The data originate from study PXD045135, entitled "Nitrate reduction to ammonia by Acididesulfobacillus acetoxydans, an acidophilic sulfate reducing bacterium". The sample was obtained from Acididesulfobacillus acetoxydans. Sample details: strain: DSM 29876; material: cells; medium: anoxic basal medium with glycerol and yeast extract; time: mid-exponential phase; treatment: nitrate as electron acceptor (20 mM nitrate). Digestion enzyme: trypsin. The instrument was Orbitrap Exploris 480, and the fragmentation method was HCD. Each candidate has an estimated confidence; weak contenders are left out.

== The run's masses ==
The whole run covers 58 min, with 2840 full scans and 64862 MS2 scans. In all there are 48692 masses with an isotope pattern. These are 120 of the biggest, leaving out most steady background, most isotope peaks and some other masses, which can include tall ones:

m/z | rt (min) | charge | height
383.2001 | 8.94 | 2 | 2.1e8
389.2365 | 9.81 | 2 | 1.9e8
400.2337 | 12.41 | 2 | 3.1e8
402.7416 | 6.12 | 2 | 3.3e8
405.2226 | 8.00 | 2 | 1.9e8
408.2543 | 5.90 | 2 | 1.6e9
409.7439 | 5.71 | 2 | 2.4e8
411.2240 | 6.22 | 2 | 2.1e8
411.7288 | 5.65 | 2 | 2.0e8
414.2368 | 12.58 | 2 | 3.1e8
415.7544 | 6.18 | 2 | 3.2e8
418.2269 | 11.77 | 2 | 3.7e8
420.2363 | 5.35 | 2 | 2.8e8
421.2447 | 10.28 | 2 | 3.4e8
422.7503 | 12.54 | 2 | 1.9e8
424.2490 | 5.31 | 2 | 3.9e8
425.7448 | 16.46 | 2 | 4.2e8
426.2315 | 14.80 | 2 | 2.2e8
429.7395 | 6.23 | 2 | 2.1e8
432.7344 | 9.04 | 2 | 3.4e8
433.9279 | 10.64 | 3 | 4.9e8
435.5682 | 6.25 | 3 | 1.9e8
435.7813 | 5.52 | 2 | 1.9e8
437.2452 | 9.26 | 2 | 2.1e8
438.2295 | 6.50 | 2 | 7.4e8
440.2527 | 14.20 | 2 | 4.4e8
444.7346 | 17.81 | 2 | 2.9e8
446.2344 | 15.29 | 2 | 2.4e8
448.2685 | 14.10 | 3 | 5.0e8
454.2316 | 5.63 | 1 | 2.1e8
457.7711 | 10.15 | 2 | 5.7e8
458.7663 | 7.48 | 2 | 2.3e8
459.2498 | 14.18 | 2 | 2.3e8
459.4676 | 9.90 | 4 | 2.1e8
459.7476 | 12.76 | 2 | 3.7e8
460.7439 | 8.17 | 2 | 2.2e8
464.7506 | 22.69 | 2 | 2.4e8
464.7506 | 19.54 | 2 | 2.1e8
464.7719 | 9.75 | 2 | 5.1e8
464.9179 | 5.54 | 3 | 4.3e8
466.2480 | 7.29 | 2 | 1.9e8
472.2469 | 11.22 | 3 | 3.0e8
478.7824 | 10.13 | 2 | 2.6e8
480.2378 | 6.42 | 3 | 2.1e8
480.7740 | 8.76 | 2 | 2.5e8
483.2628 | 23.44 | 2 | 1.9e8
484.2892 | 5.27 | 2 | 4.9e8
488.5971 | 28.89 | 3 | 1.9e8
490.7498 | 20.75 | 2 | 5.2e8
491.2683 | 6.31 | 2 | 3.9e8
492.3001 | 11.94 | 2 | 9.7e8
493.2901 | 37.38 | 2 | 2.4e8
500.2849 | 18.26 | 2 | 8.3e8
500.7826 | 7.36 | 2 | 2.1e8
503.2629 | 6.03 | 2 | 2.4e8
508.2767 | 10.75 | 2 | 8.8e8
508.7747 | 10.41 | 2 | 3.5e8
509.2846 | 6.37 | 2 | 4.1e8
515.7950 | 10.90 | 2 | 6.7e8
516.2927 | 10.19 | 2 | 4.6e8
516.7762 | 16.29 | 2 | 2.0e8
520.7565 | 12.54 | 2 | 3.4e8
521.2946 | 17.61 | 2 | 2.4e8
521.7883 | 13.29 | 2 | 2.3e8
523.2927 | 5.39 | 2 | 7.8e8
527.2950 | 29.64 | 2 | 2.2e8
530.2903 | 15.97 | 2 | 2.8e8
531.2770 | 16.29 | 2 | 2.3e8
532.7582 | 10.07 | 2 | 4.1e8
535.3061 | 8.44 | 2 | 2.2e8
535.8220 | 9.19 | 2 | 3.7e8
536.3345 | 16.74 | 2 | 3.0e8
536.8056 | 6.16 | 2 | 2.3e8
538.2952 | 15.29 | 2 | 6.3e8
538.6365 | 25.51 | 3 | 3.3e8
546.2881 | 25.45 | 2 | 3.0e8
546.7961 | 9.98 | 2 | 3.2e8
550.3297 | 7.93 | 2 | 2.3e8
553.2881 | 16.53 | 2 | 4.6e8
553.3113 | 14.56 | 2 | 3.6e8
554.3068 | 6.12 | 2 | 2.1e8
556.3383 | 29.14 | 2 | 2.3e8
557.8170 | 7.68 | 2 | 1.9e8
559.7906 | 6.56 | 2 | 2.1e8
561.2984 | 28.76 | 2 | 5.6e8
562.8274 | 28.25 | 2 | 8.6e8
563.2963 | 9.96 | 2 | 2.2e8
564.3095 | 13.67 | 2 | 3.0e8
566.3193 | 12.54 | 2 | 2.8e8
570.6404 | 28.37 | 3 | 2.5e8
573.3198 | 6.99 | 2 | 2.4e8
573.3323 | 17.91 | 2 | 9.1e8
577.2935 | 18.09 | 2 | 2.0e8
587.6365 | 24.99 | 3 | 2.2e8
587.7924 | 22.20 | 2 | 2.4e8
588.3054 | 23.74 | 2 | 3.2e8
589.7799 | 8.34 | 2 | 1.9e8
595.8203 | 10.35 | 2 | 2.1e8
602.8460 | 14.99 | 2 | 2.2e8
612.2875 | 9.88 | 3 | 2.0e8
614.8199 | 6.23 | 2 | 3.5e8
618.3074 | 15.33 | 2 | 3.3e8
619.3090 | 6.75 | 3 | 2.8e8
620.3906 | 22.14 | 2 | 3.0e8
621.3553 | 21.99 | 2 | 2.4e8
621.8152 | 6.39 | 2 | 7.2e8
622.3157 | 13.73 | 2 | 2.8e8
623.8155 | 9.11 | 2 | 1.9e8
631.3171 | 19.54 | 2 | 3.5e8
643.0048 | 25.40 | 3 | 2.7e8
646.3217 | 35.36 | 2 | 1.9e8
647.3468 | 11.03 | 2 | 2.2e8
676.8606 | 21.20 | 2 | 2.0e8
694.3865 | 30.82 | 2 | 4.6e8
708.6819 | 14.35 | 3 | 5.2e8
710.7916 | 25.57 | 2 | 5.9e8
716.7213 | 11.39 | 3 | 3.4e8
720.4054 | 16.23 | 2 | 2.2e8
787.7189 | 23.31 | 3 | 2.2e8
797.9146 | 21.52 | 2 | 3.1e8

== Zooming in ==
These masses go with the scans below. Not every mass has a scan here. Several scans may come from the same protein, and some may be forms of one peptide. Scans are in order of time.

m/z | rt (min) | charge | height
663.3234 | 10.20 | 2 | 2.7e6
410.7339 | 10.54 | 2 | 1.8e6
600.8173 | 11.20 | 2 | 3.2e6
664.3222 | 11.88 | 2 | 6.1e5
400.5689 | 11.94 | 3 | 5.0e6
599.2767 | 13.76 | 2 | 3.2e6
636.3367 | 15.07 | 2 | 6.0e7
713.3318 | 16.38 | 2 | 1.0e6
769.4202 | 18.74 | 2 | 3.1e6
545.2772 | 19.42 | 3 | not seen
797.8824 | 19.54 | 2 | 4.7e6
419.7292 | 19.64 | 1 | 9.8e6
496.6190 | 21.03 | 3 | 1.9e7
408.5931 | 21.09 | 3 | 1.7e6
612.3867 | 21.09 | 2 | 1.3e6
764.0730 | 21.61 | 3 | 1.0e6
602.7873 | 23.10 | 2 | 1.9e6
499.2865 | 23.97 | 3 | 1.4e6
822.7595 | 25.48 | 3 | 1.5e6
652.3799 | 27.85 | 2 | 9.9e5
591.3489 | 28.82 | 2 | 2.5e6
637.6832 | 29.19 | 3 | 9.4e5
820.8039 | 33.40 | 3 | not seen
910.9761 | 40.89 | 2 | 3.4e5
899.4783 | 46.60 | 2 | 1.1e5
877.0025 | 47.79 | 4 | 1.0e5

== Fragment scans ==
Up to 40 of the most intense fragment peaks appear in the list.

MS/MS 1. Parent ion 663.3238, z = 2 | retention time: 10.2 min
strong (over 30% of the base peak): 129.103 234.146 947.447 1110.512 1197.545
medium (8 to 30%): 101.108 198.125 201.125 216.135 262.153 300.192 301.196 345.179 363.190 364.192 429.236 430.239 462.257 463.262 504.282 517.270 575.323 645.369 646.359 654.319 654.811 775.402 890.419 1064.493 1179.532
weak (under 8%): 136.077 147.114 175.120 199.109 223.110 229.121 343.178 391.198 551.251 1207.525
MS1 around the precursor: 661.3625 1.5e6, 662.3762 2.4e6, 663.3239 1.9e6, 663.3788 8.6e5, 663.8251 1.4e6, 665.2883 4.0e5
Fragment matches:
* 175.12 = y1
* 262.15 = y2
* 391.20 = y3
* 504.28 = y4
* 575.32 = y5
* 646.36 = y6
* 775.40 = y7
* 890.42 = y8
* 947.45 = y9
* 1110.51 = y10
* 1197.55 = y11
* 216.14 = b2
* 551.25 = b5
* 1064.49 = b10
* 1179.53 = y11-H2O
* 198.13 = b2-H2O
* 199.11 = b2-NH3
* 101.11 = a1
* 654.32 = precursor-H2O²⁺
* 654.81 = precursor-NH3²⁺
* 136.08 = imm. Y
Assignment: KSYGDEAALESR
Confidence in the match: near certain, 99%
From: Histidinol dehydrogenase (hisD, A0A8S0X6C4)

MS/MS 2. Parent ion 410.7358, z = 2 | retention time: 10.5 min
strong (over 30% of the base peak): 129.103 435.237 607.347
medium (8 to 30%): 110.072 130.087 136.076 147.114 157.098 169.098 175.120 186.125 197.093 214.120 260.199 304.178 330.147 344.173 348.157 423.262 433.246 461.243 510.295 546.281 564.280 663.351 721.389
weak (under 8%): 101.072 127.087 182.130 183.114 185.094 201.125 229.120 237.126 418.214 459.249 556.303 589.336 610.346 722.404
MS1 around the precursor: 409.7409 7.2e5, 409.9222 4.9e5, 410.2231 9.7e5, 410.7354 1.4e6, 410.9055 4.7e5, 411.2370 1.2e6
Fragment matches:
* 147.11 = y1
* 260.20 = y2
* 423.26 = y3
* 510.30 = y4
* 607.35 = y5
* 304.18 = y5²⁺
* 721.39 = y6
* 214.12 = b2
* 129.10 = y1-H2O
* 130.09 = y1-NH3
* 589.34 = y5-H2O
* 197.09 = b2-NH3
* 186.13 = a2
* 157.10 = int PS-CO
* 185.09 = int PS
* 330.15 = int PSY-H2O
* 348.16 = int PSY
* 461.24 = int PSYL
* 136.08 = imm. Y
Assignment: VNPSYLK
Confidence in the match: near certain, 99%
From: Peptidase M28 (DEACI_0095, A0A8S0WDR2)

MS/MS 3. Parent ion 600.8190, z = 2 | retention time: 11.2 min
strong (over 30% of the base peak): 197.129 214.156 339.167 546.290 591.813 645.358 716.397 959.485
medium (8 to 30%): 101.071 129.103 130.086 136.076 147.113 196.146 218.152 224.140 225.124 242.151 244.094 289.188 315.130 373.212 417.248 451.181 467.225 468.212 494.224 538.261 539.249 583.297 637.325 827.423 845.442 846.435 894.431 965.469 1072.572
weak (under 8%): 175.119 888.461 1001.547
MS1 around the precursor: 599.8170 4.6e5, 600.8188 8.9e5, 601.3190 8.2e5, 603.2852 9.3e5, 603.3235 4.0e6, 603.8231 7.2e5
Fragment matches:
* 147.11 = y1
* 218.15 = y2
* 289.19 = y3
* 417.25 = y4
* 546.29 = y5
* 645.36 = y6
* 716.40 = y7
* 845.44 = y8
* 959.49 = y9
* 1072.57 = y10
* 242.15 = b2
* 129.10 = y1-H2O
* 130.09 = y1-NH3
* 827.42 = y8-H2O
* 224.14 = b2-H2O
* 225.12 = b2-NH3
* 339.17 = b3-NH3
* 467.23 = b4-H2O
* 468.21 = b4-NH3
* 538.26 = b5-H2O
* 539.25 = b5-NH3
* 894.43 = b8-H2O
* 965.47 = b9-H2O
* 101.07 = a1
* 214.16 = a2
* 591.81 = precursor-H2O²⁺
* 244.09 = int NE
* 315.13 = int NEA
Assignment: QLNEAVEQAAK
Confidence in the match: near certain, 99%
From: Prismane_assoc: hybrid cluster protein-associated redox disulfide domain (DEACI_0214, A0A8S0WHT9)

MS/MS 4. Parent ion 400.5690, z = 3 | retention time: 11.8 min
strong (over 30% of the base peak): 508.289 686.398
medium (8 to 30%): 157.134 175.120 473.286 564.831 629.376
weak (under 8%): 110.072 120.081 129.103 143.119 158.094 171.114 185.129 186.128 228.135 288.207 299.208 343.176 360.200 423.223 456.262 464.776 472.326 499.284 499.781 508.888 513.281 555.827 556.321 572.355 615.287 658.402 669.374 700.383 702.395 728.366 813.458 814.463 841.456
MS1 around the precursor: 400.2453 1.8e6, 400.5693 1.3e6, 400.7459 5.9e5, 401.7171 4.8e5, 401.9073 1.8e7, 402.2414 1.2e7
Fragment matches:
* 175.12 = y1
* 288.21 = y2
* 472.33 = y4
* 658.40 = y6
* 464.78 = y8²⁺
* 508.29 = y9²⁺
* 564.83 = y10²⁺
* 185.13 = b2
* 728.37 = b7
* 158.09 = y1-NH3
* 456.26 = y8-NH3²⁺
* 499.28 = y9-H2O²⁺
* 499.78 = y9-NH3²⁺
* 555.83 = y10-H2O²⁺
* 556.32 = y10-NH3²⁺
* 157.13 = a2
* 343.18 = int RGE
Assignment: ALSNRGEALIR
Confidence in the match: near certain, 99%
From: Alanine racemase (DEACI_1339, A0A8S0XB27)
Likely co-fragmented peptide: IGGVLNAR (2+), giving b2 171.11, b3 228.14, y3 360.20, y4 473.29, y5 572.36, y6 629.38, y7 686.40

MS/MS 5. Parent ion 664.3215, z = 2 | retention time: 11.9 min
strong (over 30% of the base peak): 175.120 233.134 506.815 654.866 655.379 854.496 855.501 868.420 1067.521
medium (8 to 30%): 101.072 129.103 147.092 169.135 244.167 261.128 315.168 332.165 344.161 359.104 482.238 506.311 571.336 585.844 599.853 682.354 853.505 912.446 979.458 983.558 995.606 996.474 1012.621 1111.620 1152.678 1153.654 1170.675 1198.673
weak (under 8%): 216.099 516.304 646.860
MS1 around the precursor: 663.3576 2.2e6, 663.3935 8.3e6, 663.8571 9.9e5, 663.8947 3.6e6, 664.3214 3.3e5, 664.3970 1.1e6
Fragment matches:
* 175.12 = y1
* 482.24 = y4
* 682.35 = y6
* 868.42 = y8
* 996.47 = y9
* 1067.52 = y10
* 261.13 = b2
* 332.17 = b3
* 979.46 = y9-NH3
* 233.13 = a2
* 101.07 = imm. Q
Assignment: M[Oxidation]IAQGETVSYGR
Confidence in the match: near certain, 99%
From: Alanine racemase (DEACI_1339, A0A8S0XB27)

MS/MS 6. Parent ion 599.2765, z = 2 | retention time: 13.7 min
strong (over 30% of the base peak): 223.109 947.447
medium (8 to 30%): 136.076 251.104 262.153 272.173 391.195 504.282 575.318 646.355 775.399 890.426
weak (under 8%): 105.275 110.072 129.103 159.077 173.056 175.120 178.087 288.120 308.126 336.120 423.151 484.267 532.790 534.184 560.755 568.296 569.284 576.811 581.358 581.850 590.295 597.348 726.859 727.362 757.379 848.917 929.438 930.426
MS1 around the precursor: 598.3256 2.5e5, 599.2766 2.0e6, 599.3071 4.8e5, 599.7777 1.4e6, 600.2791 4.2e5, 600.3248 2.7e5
Against scan 1, the neutral mass is about 128.09 Da lighter. The peaks in common include scan 1's y2, y3, y4, y5, y6, y7, y8 and y9. Moved by the same mass: that scan's b5 to 423.15 (b4 here).
Fragment matches:
* 175.12 = y1
* 262.15 = y2
* 391.20 = y3
* 504.28 = y4
* 575.32 = y5
* 646.36 = y6
* 775.40 = y7
* 890.43 = y8
* 947.45 = y9
* 251.10 = b2
* 308.13 = b3
* 423.15 = b4
* 929.44 = y9-H2O
* 930.43 = y9-NH3
* 534.18 = b5-H2O
* 223.11 = a2
* 173.06 = int GD
* 336.12 = int YGD
* 136.08 = imm. Y
Assignment: SYGDEAALESR
Confidence in the match: near certain, 99%
From: Histidinol dehydrogenase (hisD, A0A8S0X6C4)

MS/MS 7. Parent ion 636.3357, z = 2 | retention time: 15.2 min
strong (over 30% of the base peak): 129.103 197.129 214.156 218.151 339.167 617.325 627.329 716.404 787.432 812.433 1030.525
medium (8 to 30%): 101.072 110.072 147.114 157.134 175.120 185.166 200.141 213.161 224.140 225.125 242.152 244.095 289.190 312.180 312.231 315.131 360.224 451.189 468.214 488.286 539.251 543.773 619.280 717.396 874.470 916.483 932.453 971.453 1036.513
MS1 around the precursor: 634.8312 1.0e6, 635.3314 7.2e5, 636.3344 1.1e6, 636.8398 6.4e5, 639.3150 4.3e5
Compared with scan 3, this peptide measures about 71.03 Da heavier. Recurring here: scan 3's b2. Moved by the same mass: that scan's y1 to 218.15 (y2 here), y2 to 289.19 (y3 here), y3 to 360.22 (y4 here), y4 to 488.29 (y5 here), y5 to 617.33 (y6 here).
Fragment matches:
* 218.15 = y2
* 289.19 = y3
* 360.22 = y4
* 488.29 = y5
* 617.33 = y6
* 716.40 = y7
* 787.43 = y8
* 916.48 = y9
* 1030.53 = y10
* 242.15 = b2
* 200.14 = y2-H2O
* 224.14 = b2-H2O
* 225.13 = b2-NH3
* 339.17 = b3-NH3
* 468.21 = b4-NH3
* 539.25 = b5-NH3
* 1036.51 = b10-H2O
* 101.07 = a1
* 214.16 = a2
* 627.33 = precursor-H2O²⁺
* 244.10 = int NE
* 315.13 = int NEA
Assignment: QLNEAVEQAAKA
Confidence in the match: near certain, 99%
From: Prismane_assoc: hybrid cluster protein-associated redox disulfide domain (DEACI_0214, A0A8S0WHT9)

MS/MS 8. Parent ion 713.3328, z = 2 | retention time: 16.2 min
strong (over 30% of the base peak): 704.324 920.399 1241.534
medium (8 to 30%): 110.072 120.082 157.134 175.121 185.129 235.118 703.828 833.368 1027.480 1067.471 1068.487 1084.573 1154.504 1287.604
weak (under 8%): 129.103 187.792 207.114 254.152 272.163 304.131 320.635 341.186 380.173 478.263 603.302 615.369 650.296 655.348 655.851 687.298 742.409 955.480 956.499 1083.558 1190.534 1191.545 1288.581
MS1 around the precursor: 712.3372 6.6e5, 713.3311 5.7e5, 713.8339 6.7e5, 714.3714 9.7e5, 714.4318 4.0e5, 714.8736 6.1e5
Fragment matches:
* 175.12 = y1
* 704.32 = y6
* 833.37 = y7
* 920.40 = y8
* 1067.47 = y9
* 1154.50 = y10
* 1241.53 = y11
* 185.13 = b2
* 272.16 = b3
* 687.30 = y6-NH3
* 254.15 = b3-H2O
* 341.19 = b4-H2O
* 157.13 = a2
* 120.08 = imm. F
Assignment: ALSSFSEPSETDR
Confidence in the match: near certain, 99%
From: DNA-binding transcriptional regulator NtrC (DEACI_1548, A0A8S0Y349)

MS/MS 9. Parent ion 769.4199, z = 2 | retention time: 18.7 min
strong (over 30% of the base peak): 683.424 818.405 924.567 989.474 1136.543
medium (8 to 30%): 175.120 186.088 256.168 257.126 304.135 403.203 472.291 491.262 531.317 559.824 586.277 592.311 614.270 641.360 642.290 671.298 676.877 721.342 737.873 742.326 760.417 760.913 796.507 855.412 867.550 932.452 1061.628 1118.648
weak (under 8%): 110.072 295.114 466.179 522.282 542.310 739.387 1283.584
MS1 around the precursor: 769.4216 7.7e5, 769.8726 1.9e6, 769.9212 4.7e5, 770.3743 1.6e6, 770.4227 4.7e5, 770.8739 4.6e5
Fragment matches:
* 175.12 = y1
* 683.42 = y7
* 796.51 = y8
* 867.55 = y9
* 924.57 = y10
* 1061.63 = y11
* 531.32 = y11²⁺
* 1118.65 = y12
* 559.82 = y12²⁺
* 641.36 = y13²⁺
* 676.88 = y14²⁺
* 186.09 = b2
* 257.13 = b3
* 614.27 = b6
* 671.30 = b7
* 742.33 = b8
* 855.41 = b9
* 586.28 = a6
* 760.42 = precursor-H2O²⁺
* 110.07 = imm. H
* 760.91 = precursor-H2O²⁺ 13C
Assignment: ANAYGHGALPVAGALR
Confidence in the match: near certain, 99%
From: Alanine racemase (DEACI_1339, A0A8S0XB27)
Likely co-fragmented peptide: VGVM[Oxidation]FGNPETTTGGR (2+), giving b3 256.17, b4 403.20, y5 491.26, y6 592.31, b7 721.34, y8 818.41, y9 932.45, y10 989.47, y11 1136.54

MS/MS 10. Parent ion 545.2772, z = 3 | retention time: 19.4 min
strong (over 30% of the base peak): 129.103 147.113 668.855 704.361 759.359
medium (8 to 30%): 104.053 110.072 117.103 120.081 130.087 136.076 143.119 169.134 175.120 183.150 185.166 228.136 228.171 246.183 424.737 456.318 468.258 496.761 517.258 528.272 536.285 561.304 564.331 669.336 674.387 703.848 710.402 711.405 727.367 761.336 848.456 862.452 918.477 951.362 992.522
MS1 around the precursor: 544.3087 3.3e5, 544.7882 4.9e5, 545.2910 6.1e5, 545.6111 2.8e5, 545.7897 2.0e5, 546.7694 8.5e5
Fragment matches:
* 147.11 = y1
* 246.18 = y2
* 456.32 = y4
* 918.48 = y8
* 528.27 = y9²⁺
* 703.85 = y12²⁺
* 228.14 = b2
* 129.10 = y1-H2O
* 130.09 = y1-NH3
* 228.17 = y2-H2O
* 759.36 = y13-NH3²⁺
* 104.05 = imm. M
* 110.07 = imm. H
* 136.08 = imm. Y
Assignment: VQSYTHAEMMPIVK
Confidence in the match: very likely, 90%
From: Alanine racemase (DEACI_1339, A0A8S0XB27)

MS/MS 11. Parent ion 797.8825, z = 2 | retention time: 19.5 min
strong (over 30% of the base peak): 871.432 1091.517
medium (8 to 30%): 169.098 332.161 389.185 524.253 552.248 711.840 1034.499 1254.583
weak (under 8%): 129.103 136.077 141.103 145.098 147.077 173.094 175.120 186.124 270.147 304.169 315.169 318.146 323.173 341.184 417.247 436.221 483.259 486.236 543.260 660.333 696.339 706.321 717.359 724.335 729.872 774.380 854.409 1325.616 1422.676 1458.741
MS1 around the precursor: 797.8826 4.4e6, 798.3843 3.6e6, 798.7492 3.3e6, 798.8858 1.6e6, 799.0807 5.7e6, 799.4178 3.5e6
Fragment matches:
* 175.12 = y1
* 417.25 = y3
* 660.33 = y6
* 717.36 = y7
* 774.38 = y8
* 871.43 = y9
* 436.22 = y9²⁺
* 1034.50 = y10
* 1091.52 = y11
* 1254.58 = y12
* 1325.62 = y13
* 1422.68 = y14
* 711.84 = y14²⁺
* 173.09 = b2
* 270.15 = b3
* 341.18 = b4
* 724.34 = b7
* 854.41 = y9-NH3
* 323.17 = b4-H2O
* 486.24 = b5-H2O
* 543.26 = b6-H2O
* 706.32 = b7-H2O
* 145.10 = a2
* 696.34 = a7
* 141.10 = int AP-CO
* 169.10 = int AP
* 318.15 = int GYP
* 332.16 = int PAY
* 389.19 = int PAYG
* 552.25 = int PAYGY
* 136.08 = imm. Y
Assignment: TAPAYGYPGGGADLER
Confidence in the match: near certain, 99%
From: asparaginase (DEACI_1809, A0A8S0XBE9)

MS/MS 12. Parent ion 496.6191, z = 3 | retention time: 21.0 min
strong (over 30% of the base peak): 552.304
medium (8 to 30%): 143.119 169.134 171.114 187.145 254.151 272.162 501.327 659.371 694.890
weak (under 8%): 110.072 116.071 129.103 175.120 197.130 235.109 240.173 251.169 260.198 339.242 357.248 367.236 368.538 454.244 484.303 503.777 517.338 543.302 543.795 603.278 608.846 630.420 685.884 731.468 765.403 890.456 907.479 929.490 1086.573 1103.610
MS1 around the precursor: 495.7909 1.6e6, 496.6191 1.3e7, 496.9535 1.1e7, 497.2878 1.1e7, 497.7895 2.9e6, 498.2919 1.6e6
Fragment matches:
* 175.12 = y1
* 501.33 = y4
* 251.17 = y4²⁺
* 907.48 = y8
* 454.24 = y8²⁺
* 503.78 = y9²⁺
* 1103.61 = y10
* 552.30 = y10²⁺
* 608.85 = y11²⁺
* 659.37 = y12²⁺
* 694.89 = y13²⁺
* 171.11 = b2
* 272.16 = b3
* 484.30 = y4-NH3
* 890.46 = y8-NH3
* 1086.57 = y10-NH3
* 543.30 = y10-H2O²⁺
* 543.80 = y10-NH3²⁺
* 685.88 = y13-H2O²⁺
* 254.15 = b3-H2O
* 367.24 = b4-H2O
* 143.12 = a2
* 169.13 = int PV-CO
* 197.13 = int PV
* 235.11 = int YA
* 603.28 = int PVGYAD
Assignment: VATIPVGYADGLRR
Confidence in the match: near certain, 99%
From: Alanine racemase (DEACI_1339, A0A8S0XB27)

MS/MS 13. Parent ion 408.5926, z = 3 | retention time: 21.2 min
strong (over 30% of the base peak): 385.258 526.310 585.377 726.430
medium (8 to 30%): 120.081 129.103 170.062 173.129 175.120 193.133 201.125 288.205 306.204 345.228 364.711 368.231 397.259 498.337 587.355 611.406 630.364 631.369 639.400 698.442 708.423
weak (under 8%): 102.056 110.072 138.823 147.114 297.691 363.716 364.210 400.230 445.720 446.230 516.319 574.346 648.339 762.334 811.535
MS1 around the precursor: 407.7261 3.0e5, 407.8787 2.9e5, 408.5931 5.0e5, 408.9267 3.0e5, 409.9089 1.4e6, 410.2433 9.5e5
Fragment matches:
* 175.12 = y1
* 288.21 = y2
* 385.26 = y3
* 193.13 = y3²⁺
* 498.34 = y4
* 585.38 = y5
* 526.31 = b5
* 639.40 = b6
* 726.43 = b7
* 363.72 = b7²⁺
* 368.23 = y3-NH3
* 708.42 = b7-H2O
* 516.32 = b10-H2O²⁺
* 611.41 = a6
* 173.13 = int LS-CO
* 201.13 = int LS
Assignment: LRAQGLSIPLR
Confidence in the match: near certain, 99%
From: Alanine racemase (DEACI_1339, A0A8S0XB27)

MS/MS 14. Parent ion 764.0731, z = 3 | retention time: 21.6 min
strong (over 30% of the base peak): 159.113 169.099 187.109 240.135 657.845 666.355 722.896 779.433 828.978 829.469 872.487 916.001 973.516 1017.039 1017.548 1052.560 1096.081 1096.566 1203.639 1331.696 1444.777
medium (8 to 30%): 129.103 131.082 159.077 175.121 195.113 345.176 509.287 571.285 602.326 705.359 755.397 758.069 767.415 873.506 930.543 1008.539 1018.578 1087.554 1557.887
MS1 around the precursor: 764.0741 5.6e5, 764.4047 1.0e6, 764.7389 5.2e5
Fragment matches:
* 175.12 = y1
* 873.51 = y8
* 930.54 = y9
* 509.29 = y10²⁺
* 1203.64 = y12
* 602.33 = y12²⁺
* 1331.70 = y13
* 666.36 = y13²⁺
* 1444.78 = y14
* 722.90 = y14²⁺
* 1557.89 = y15
* 779.43 = y15²⁺
* 828.98 = y16²⁺
* 872.49 = y17²⁺
* 916.00 = y18²⁺
* 973.52 = y19²⁺
* 1017.04 = y20²⁺
* 1052.56 = y21²⁺
* 1096.08 = y22²⁺
* 187.11 = b2
* 345.18 = b4
* 1087.55 = b11
* 657.85 = y13-NH3²⁺
* 1008.54 = y20-NH3²⁺
* 169.10 = b2-H2O
* 240.14 = b3-H2O
* 159.11 = a2
* 758.07 = precursor-H2O³⁺
* 131.08 = int SA-CO
* 159.08 = int SA
* 1017.55 = y20²⁺ 13C
Assignment: VSASDSSVLIQGESGTGKELVAR
Confidence in the match: near certain, 99%
From: DNA-binding transcriptional regulator NtrC (DEACI_1548, A0A8S0Y349)

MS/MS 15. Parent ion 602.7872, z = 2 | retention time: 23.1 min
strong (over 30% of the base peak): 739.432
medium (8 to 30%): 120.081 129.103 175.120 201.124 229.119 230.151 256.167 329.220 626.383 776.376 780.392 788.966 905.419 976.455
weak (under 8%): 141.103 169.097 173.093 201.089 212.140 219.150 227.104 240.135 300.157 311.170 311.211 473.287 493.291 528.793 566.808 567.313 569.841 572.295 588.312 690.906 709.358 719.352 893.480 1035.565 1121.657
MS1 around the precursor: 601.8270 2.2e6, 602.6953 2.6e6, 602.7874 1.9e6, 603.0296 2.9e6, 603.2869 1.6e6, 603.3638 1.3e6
Fragment matches:
* 175.12 = y1
* 473.29 = y4
* 588.31 = y5
* 719.35 = y6
* 776.38 = y7
* 905.42 = y8
* 976.46 = y9
* 229.12 = b2
* 300.16 = b3
* 201.12 = a2
Assignment: DLAEGMDLANR
Confidence in the match: near certain, 99%
From: Histidinol dehydrogenase (hisD, A0A8S0X6C4)

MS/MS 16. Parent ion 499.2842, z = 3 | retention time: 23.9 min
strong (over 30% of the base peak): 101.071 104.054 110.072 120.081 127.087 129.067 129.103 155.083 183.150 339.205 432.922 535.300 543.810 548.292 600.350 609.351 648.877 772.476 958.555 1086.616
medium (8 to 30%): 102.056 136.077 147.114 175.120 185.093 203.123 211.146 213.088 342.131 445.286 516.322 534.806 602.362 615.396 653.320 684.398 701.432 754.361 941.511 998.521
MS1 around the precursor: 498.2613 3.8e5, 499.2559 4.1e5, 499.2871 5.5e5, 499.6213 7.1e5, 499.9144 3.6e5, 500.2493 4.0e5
Fragment matches:
* 147.11 = y1
* 602.36 = y5
* 701.43 = y6
* 772.48 = y7
* 958.56 = y8
* 1086.62 = y9
* 543.81 = y9²⁺
* 600.35 = y10²⁺
* 648.88 = y11²⁺
* 432.92 = y11³⁺
* 684.40 = y12²⁺
* 129.07 = b2
* 129.10 = y1-H2O
* 941.51 = y8-NH3
* 534.81 = y9-H2O²⁺
* 535.30 = y9-NH3²⁺
* 101.07 = a2
* 183.15 = int PI-CO
* 211.15 = int PI
* 339.21 = int PIQ
* 102.06 = imm. E
Assignment: GAAPIQWAVIRGEK
Confidence in the match: very likely, 90%
From: Methionyl-tRNA formyltransferase (fmt, A0A8S0X0T5)

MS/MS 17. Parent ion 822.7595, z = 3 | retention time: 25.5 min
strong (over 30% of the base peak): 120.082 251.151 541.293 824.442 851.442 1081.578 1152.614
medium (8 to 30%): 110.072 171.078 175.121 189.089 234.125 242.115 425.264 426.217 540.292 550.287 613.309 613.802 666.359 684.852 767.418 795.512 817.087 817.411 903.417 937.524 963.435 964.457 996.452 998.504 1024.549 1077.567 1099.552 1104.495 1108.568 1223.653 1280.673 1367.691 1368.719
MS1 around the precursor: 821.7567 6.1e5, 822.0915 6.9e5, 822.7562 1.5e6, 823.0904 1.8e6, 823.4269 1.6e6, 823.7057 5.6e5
Fragment matches:
* 175.12 = y1
* 425.26 = y3
* 540.29 = y4
* 767.42 = y6
* 824.44 = y7
* 937.52 = y8
* 1024.55 = y9
* 1081.58 = y10
* 541.29 = y10²⁺
* 1152.61 = y11
* 1223.65 = y12
* 1280.67 = y13
* 1367.69 = y14
* 1108.57 = y22²⁺
* 251.15 = b2
* 666.36 = b6
* 851.44 = b8
* 426.22 = b8²⁺
* 998.50 = b9
* 1099.55 = b10
* 550.29 = b10²⁺
* 613.31 = b12-H2O²⁺
* 613.80 = b12-NH3²⁺
* 817.09 = precursor-NH3³⁺
* 171.08 = int TS-H2O
* 189.09 = int TS
* 110.07 = imm. H
* 120.08 = imm. F
Assignment: LHTSQVNAFTSGAAGSLGNIDLHR
Confidence in the match: near certain, 99%
From: asparaginase (DEACI_1809, A0A8S0XBE9)

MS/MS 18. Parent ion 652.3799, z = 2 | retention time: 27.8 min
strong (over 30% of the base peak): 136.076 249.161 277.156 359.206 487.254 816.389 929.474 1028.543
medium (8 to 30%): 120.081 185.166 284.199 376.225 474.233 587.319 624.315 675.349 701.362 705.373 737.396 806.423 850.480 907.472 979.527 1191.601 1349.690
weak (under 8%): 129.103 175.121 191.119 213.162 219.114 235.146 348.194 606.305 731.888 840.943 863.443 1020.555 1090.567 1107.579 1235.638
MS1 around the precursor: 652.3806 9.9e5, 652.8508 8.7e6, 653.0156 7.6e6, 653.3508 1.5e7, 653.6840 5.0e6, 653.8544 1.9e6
Fragment matches:
* 175.12 = y1
* 705.37 = y7
* 806.42 = y8
* 907.47 = y9
* 1020.56 = y10
* 284.20 = b3
* 587.32 = y12-NH3²⁺
Assignment: LGLITTGGTIAMR
Confidence in the match: very likely, 90%
From: asparaginase (DEACI_1809, A0A8S0XBE9)
Likely co-fragmented peptide: LYAFINQQEILHPNEK (3+), giving b2 277.16, b3 348.19, y4 487.25, y5 624.32, y6 737.40, y7 850.48, y8 979.53, y9 1107.58, y10 1235.64, y11 1349.69

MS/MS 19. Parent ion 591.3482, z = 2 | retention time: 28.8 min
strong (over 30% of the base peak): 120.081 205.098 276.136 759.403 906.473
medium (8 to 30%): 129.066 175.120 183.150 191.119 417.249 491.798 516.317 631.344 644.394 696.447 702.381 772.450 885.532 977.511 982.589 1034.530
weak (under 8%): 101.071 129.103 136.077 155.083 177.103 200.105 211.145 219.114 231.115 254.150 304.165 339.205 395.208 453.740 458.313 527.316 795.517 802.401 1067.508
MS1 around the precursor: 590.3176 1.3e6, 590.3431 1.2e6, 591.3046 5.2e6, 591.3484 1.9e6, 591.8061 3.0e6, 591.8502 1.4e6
Compared with scan 16, this peptide measures about 314.15 Da lighter. Shared peaks include that scan's b2. Moved by the same mass, divided by the ion's charge: scan 16's y8 to 644.39 (y5 here), y9 to 772.45 (y6 here), y11²⁺ to 491.80 (y8²⁺ here), y12²⁺ to 527.32 (y9²⁺ here).
Fragment matches:
* 175.12 = y1
* 458.31 = y4
* 644.39 = y5
* 772.45 = y6
* 885.53 = y7
* 982.59 = y8
* 491.80 = y8²⁺
* 527.32 = y9²⁺
* 129.07 = b2
* 200.11 = b3
* 101.07 = a2
Assignment: GAAPIQWAVIR
Confidence in the match: near certain, 99%
From: Methionyl-tRNA formyltransferase (fmt, A0A8S0X0T5)
Likely co-fragmented peptide: FGAFGADVLER (2+), giving b2 205.10, b3 276.14, y2 304.17, y3 417.25, y4 516.32, y5 631.34, y6 702.38, y7 759.40, y8 906.47, y9 977.51, y10 1034.53

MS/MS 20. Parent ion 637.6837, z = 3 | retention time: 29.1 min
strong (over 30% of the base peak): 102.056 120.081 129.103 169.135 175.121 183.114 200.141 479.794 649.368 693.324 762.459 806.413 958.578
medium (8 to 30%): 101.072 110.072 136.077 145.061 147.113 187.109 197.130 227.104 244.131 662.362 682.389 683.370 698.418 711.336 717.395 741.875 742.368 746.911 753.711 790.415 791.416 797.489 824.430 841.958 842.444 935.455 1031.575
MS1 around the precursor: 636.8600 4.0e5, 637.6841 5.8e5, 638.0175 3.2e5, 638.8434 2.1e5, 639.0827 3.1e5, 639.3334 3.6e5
Fragment matches:
* 147.11 = y1
* 649.37 = y5
* 762.46 = y6
* 958.58 = y8
* 479.79 = y8²⁺
* 842.44 = y15²⁺
* 711.34 = b7
* 824.43 = b8
* 129.10 = y1-H2O
* 693.32 = b7-H2O
* 806.41 = b8-H2O
* 935.46 = b9-H2O
* 101.07 = a1
* 200.14 = a2
* 169.14 = int PV-CO
* 197.13 = int PV
* 227.10 = int PE
* 102.06 = imm. E
Assignment: QVGPEAELEPVLSWKTK
Confidence in the match: very likely, 90%
From: Alanine racemase (DEACI_1339, A0A8S0XB27)

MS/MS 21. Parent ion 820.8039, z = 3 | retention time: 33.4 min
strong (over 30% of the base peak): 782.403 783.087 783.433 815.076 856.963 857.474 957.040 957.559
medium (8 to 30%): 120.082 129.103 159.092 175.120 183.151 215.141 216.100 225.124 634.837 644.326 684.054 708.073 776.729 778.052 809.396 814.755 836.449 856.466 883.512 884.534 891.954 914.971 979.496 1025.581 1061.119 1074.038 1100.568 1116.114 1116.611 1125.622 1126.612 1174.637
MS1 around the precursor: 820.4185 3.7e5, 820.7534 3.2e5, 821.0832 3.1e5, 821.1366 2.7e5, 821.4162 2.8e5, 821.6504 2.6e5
Fragment matches:
* 175.12 = y1
* 883.51 = y16²⁺
* 957.04 = y17²⁺
* 1025.58 = y18²⁺
* 1061.12 = y19²⁺
* 1125.62 = y20²⁺
* 1116.61 = y20-H2O²⁺
* 1174.64 = b10-H2O
* 183.15 = a2
* 120.08 = imm. F
Assignment: LPEAHFELVRPGIVLYGLPPSR
Confidence in the match: very likely, 90%
From: Alanine racemase (DEACI_1339, A0A8S0XB27)

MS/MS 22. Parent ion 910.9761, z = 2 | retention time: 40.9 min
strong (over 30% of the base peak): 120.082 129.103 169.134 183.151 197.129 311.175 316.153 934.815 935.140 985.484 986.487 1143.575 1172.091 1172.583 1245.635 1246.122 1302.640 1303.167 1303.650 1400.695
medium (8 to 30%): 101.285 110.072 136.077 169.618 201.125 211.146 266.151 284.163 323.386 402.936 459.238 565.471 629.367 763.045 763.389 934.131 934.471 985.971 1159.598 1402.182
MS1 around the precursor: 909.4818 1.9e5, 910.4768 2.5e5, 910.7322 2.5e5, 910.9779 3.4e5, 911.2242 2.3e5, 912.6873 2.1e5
Fragment matches:
* 1143.58 = y9
* 934.47 = b8
* 284.16 = b3-NH3
* 459.24 = b8-NH3²⁺
* 110.07 = imm. H
* 120.08 = imm. F
Assignment: KTAMVFQQFALM[Oxidation]PHR
Confidence in the match: toss-up, 50%
From: Quaternary amine transport ATP-binding protein (DEACI_1257, A0A8S0WMJ0), if the peptide is right

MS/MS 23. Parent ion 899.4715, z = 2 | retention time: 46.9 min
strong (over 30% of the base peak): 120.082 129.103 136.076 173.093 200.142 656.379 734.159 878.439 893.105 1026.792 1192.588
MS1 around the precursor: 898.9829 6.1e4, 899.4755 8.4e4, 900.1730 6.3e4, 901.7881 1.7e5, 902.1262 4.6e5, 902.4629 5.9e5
Fragment matches: -
Assignment: no confident match

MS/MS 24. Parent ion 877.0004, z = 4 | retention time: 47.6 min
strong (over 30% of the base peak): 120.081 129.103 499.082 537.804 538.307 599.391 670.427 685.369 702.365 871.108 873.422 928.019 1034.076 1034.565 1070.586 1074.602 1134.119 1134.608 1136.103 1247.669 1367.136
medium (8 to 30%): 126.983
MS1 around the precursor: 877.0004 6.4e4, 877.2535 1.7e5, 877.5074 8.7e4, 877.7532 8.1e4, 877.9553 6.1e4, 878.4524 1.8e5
Fragment matches:
* 599.39 = y5
* 670.43 = y6
* 1074.60 = y10
* 537.80 = y10²⁺
* 1034.08 = y20²⁺
* 1134.12 = y22²⁺
* 538.31 = y10²⁺ 13C
Assignment: LGATLLLDTLAGVEAGTVRPVPQTGPGSYAPLLTR
Confidence in the match: toss-up, 60%
From: Methionyl-tRNA formyltransferase (fmt, A0A8S0X0T5), if the peptide is right

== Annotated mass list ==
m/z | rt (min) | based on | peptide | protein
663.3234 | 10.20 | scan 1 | KSYGDEAALESR | hisD
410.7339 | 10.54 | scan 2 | VNPSYLK | Peptidase M28 (A0A8S0WDR2)
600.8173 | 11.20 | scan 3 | QLNEAVEQAAK | Prismane_assoc: hybrid cluster protein-associated redox disulfide domain (A0A8S0WHT9)
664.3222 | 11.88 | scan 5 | M[Oxidation]IAQGETVSYGR | Alanine racemase (A0A8S0XB27)
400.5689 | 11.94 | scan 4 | ALSNRGEALIR | Alanine racemase (A0A8S0XB27)
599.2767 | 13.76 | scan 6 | SYGDEAALESR | hisD
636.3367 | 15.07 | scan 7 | QLNEAVEQAAKA | Prismane_assoc: hybrid cluster protein-associated redox disulfide domain (A0A8S0WHT9)
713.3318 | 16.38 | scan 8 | ALSSFSEPSETDR | DNA-binding transcriptional regulator NtrC (A0A8S0Y349)
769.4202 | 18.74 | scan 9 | ANAYGHGALPVAGALR | Alanine racemase (A0A8S0XB27)
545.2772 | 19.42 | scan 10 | VQSYTHAEMMPIVK | Alanine racemase (A0A8S0XB27)
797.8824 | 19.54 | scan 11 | TAPAYGYPGGGADLER | asparaginase (A0A8S0XBE9)
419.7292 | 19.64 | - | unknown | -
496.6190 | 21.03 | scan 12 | VATIPVGYADGLRR | Alanine racemase (A0A8S0XB27)
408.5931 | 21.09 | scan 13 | LRAQGLSIPLR | Alanine racemase (A0A8S0XB27)
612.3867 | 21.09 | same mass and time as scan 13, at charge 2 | LRAQGLSIPLR | Alanine racemase (A0A8S0XB27)
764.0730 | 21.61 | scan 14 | VSASDSSVLIQGESGTGKELVAR | DNA-binding transcriptional regulator NtrC (A0A8S0Y349)
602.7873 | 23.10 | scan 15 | DLAEGMDLANR | hisD
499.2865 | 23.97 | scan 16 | GAAPIQWAVIRGEK | fmt
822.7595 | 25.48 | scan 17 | LHTSQVNAFTSGAAGSLGNIDLHR | asparaginase (A0A8S0XBE9)
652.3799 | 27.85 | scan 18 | LGLITTGGTIAMR | asparaginase (A0A8S0XBE9)
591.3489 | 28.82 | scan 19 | GAAPIQWAVIR | fmt
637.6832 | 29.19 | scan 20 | QVGPEAELEPVLSWKTK | Alanine racemase (A0A8S0XB27)
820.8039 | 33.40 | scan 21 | LPEAHFELVRPGIVLYGLPPSR | Alanine racemase (A0A8S0XB27)
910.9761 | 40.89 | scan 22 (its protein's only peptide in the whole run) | KTAMVFQQFALM[Oxidation]PHR (uncertain) | Quaternary amine transport ATP-binding protein (A0A8S0WMJ0), if the peptide is right (rests on one peptide)
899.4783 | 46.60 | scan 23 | unknown | -
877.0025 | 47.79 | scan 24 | LGATLLLDTLAGVEAGTVRPVPQTGPGSYAPLLTR (uncertain) | fmt, if the peptide is right

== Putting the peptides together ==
- Scans 1, 6 and 15: 3 peptides of Histidinol dehydrogenase (hisD, A0A8S0X6C4). These scans cover residues 17-28 and 309-319 of its 463 residues.
- Scans 3 and 7: 2 peptides of Prismane_assoc: hybrid cluster protein-associated redox disulfide domain (DEACI_0214, A0A8S0WHT9). These scans cover residues 57-68 of its 68 residues.
- Scans 4, 5, 9, 10, 12, 13, 20 and 21: 8 peptides of Alanine racemase (DEACI_1339, A0A8S0XB27). These scans cover residues 23-52, 188-198, 209-247, 253-264 and 274-298 of its 371 residues.
- Scans 8 and 14: 2 peptides of DNA-binding transcriptional regulator NtrC (DEACI_1548, A0A8S0Y349). These scans cover residues 119-131 and 160-182 of its 538 residues.
- Scans 11, 17 and 18: 3 peptides of asparaginase (DEACI_1809, A0A8S0XBE9). These scans cover residues 3-15, 161-184 and 269-284 of its 324 residues.
- Scans 16 and 19: 2 peptides of Methionyl-tRNA formyltransferase (fmt, A0A8S0X0T5). These scans cover residues 116-129 of its 381 residues. Scan 24 may belong here too.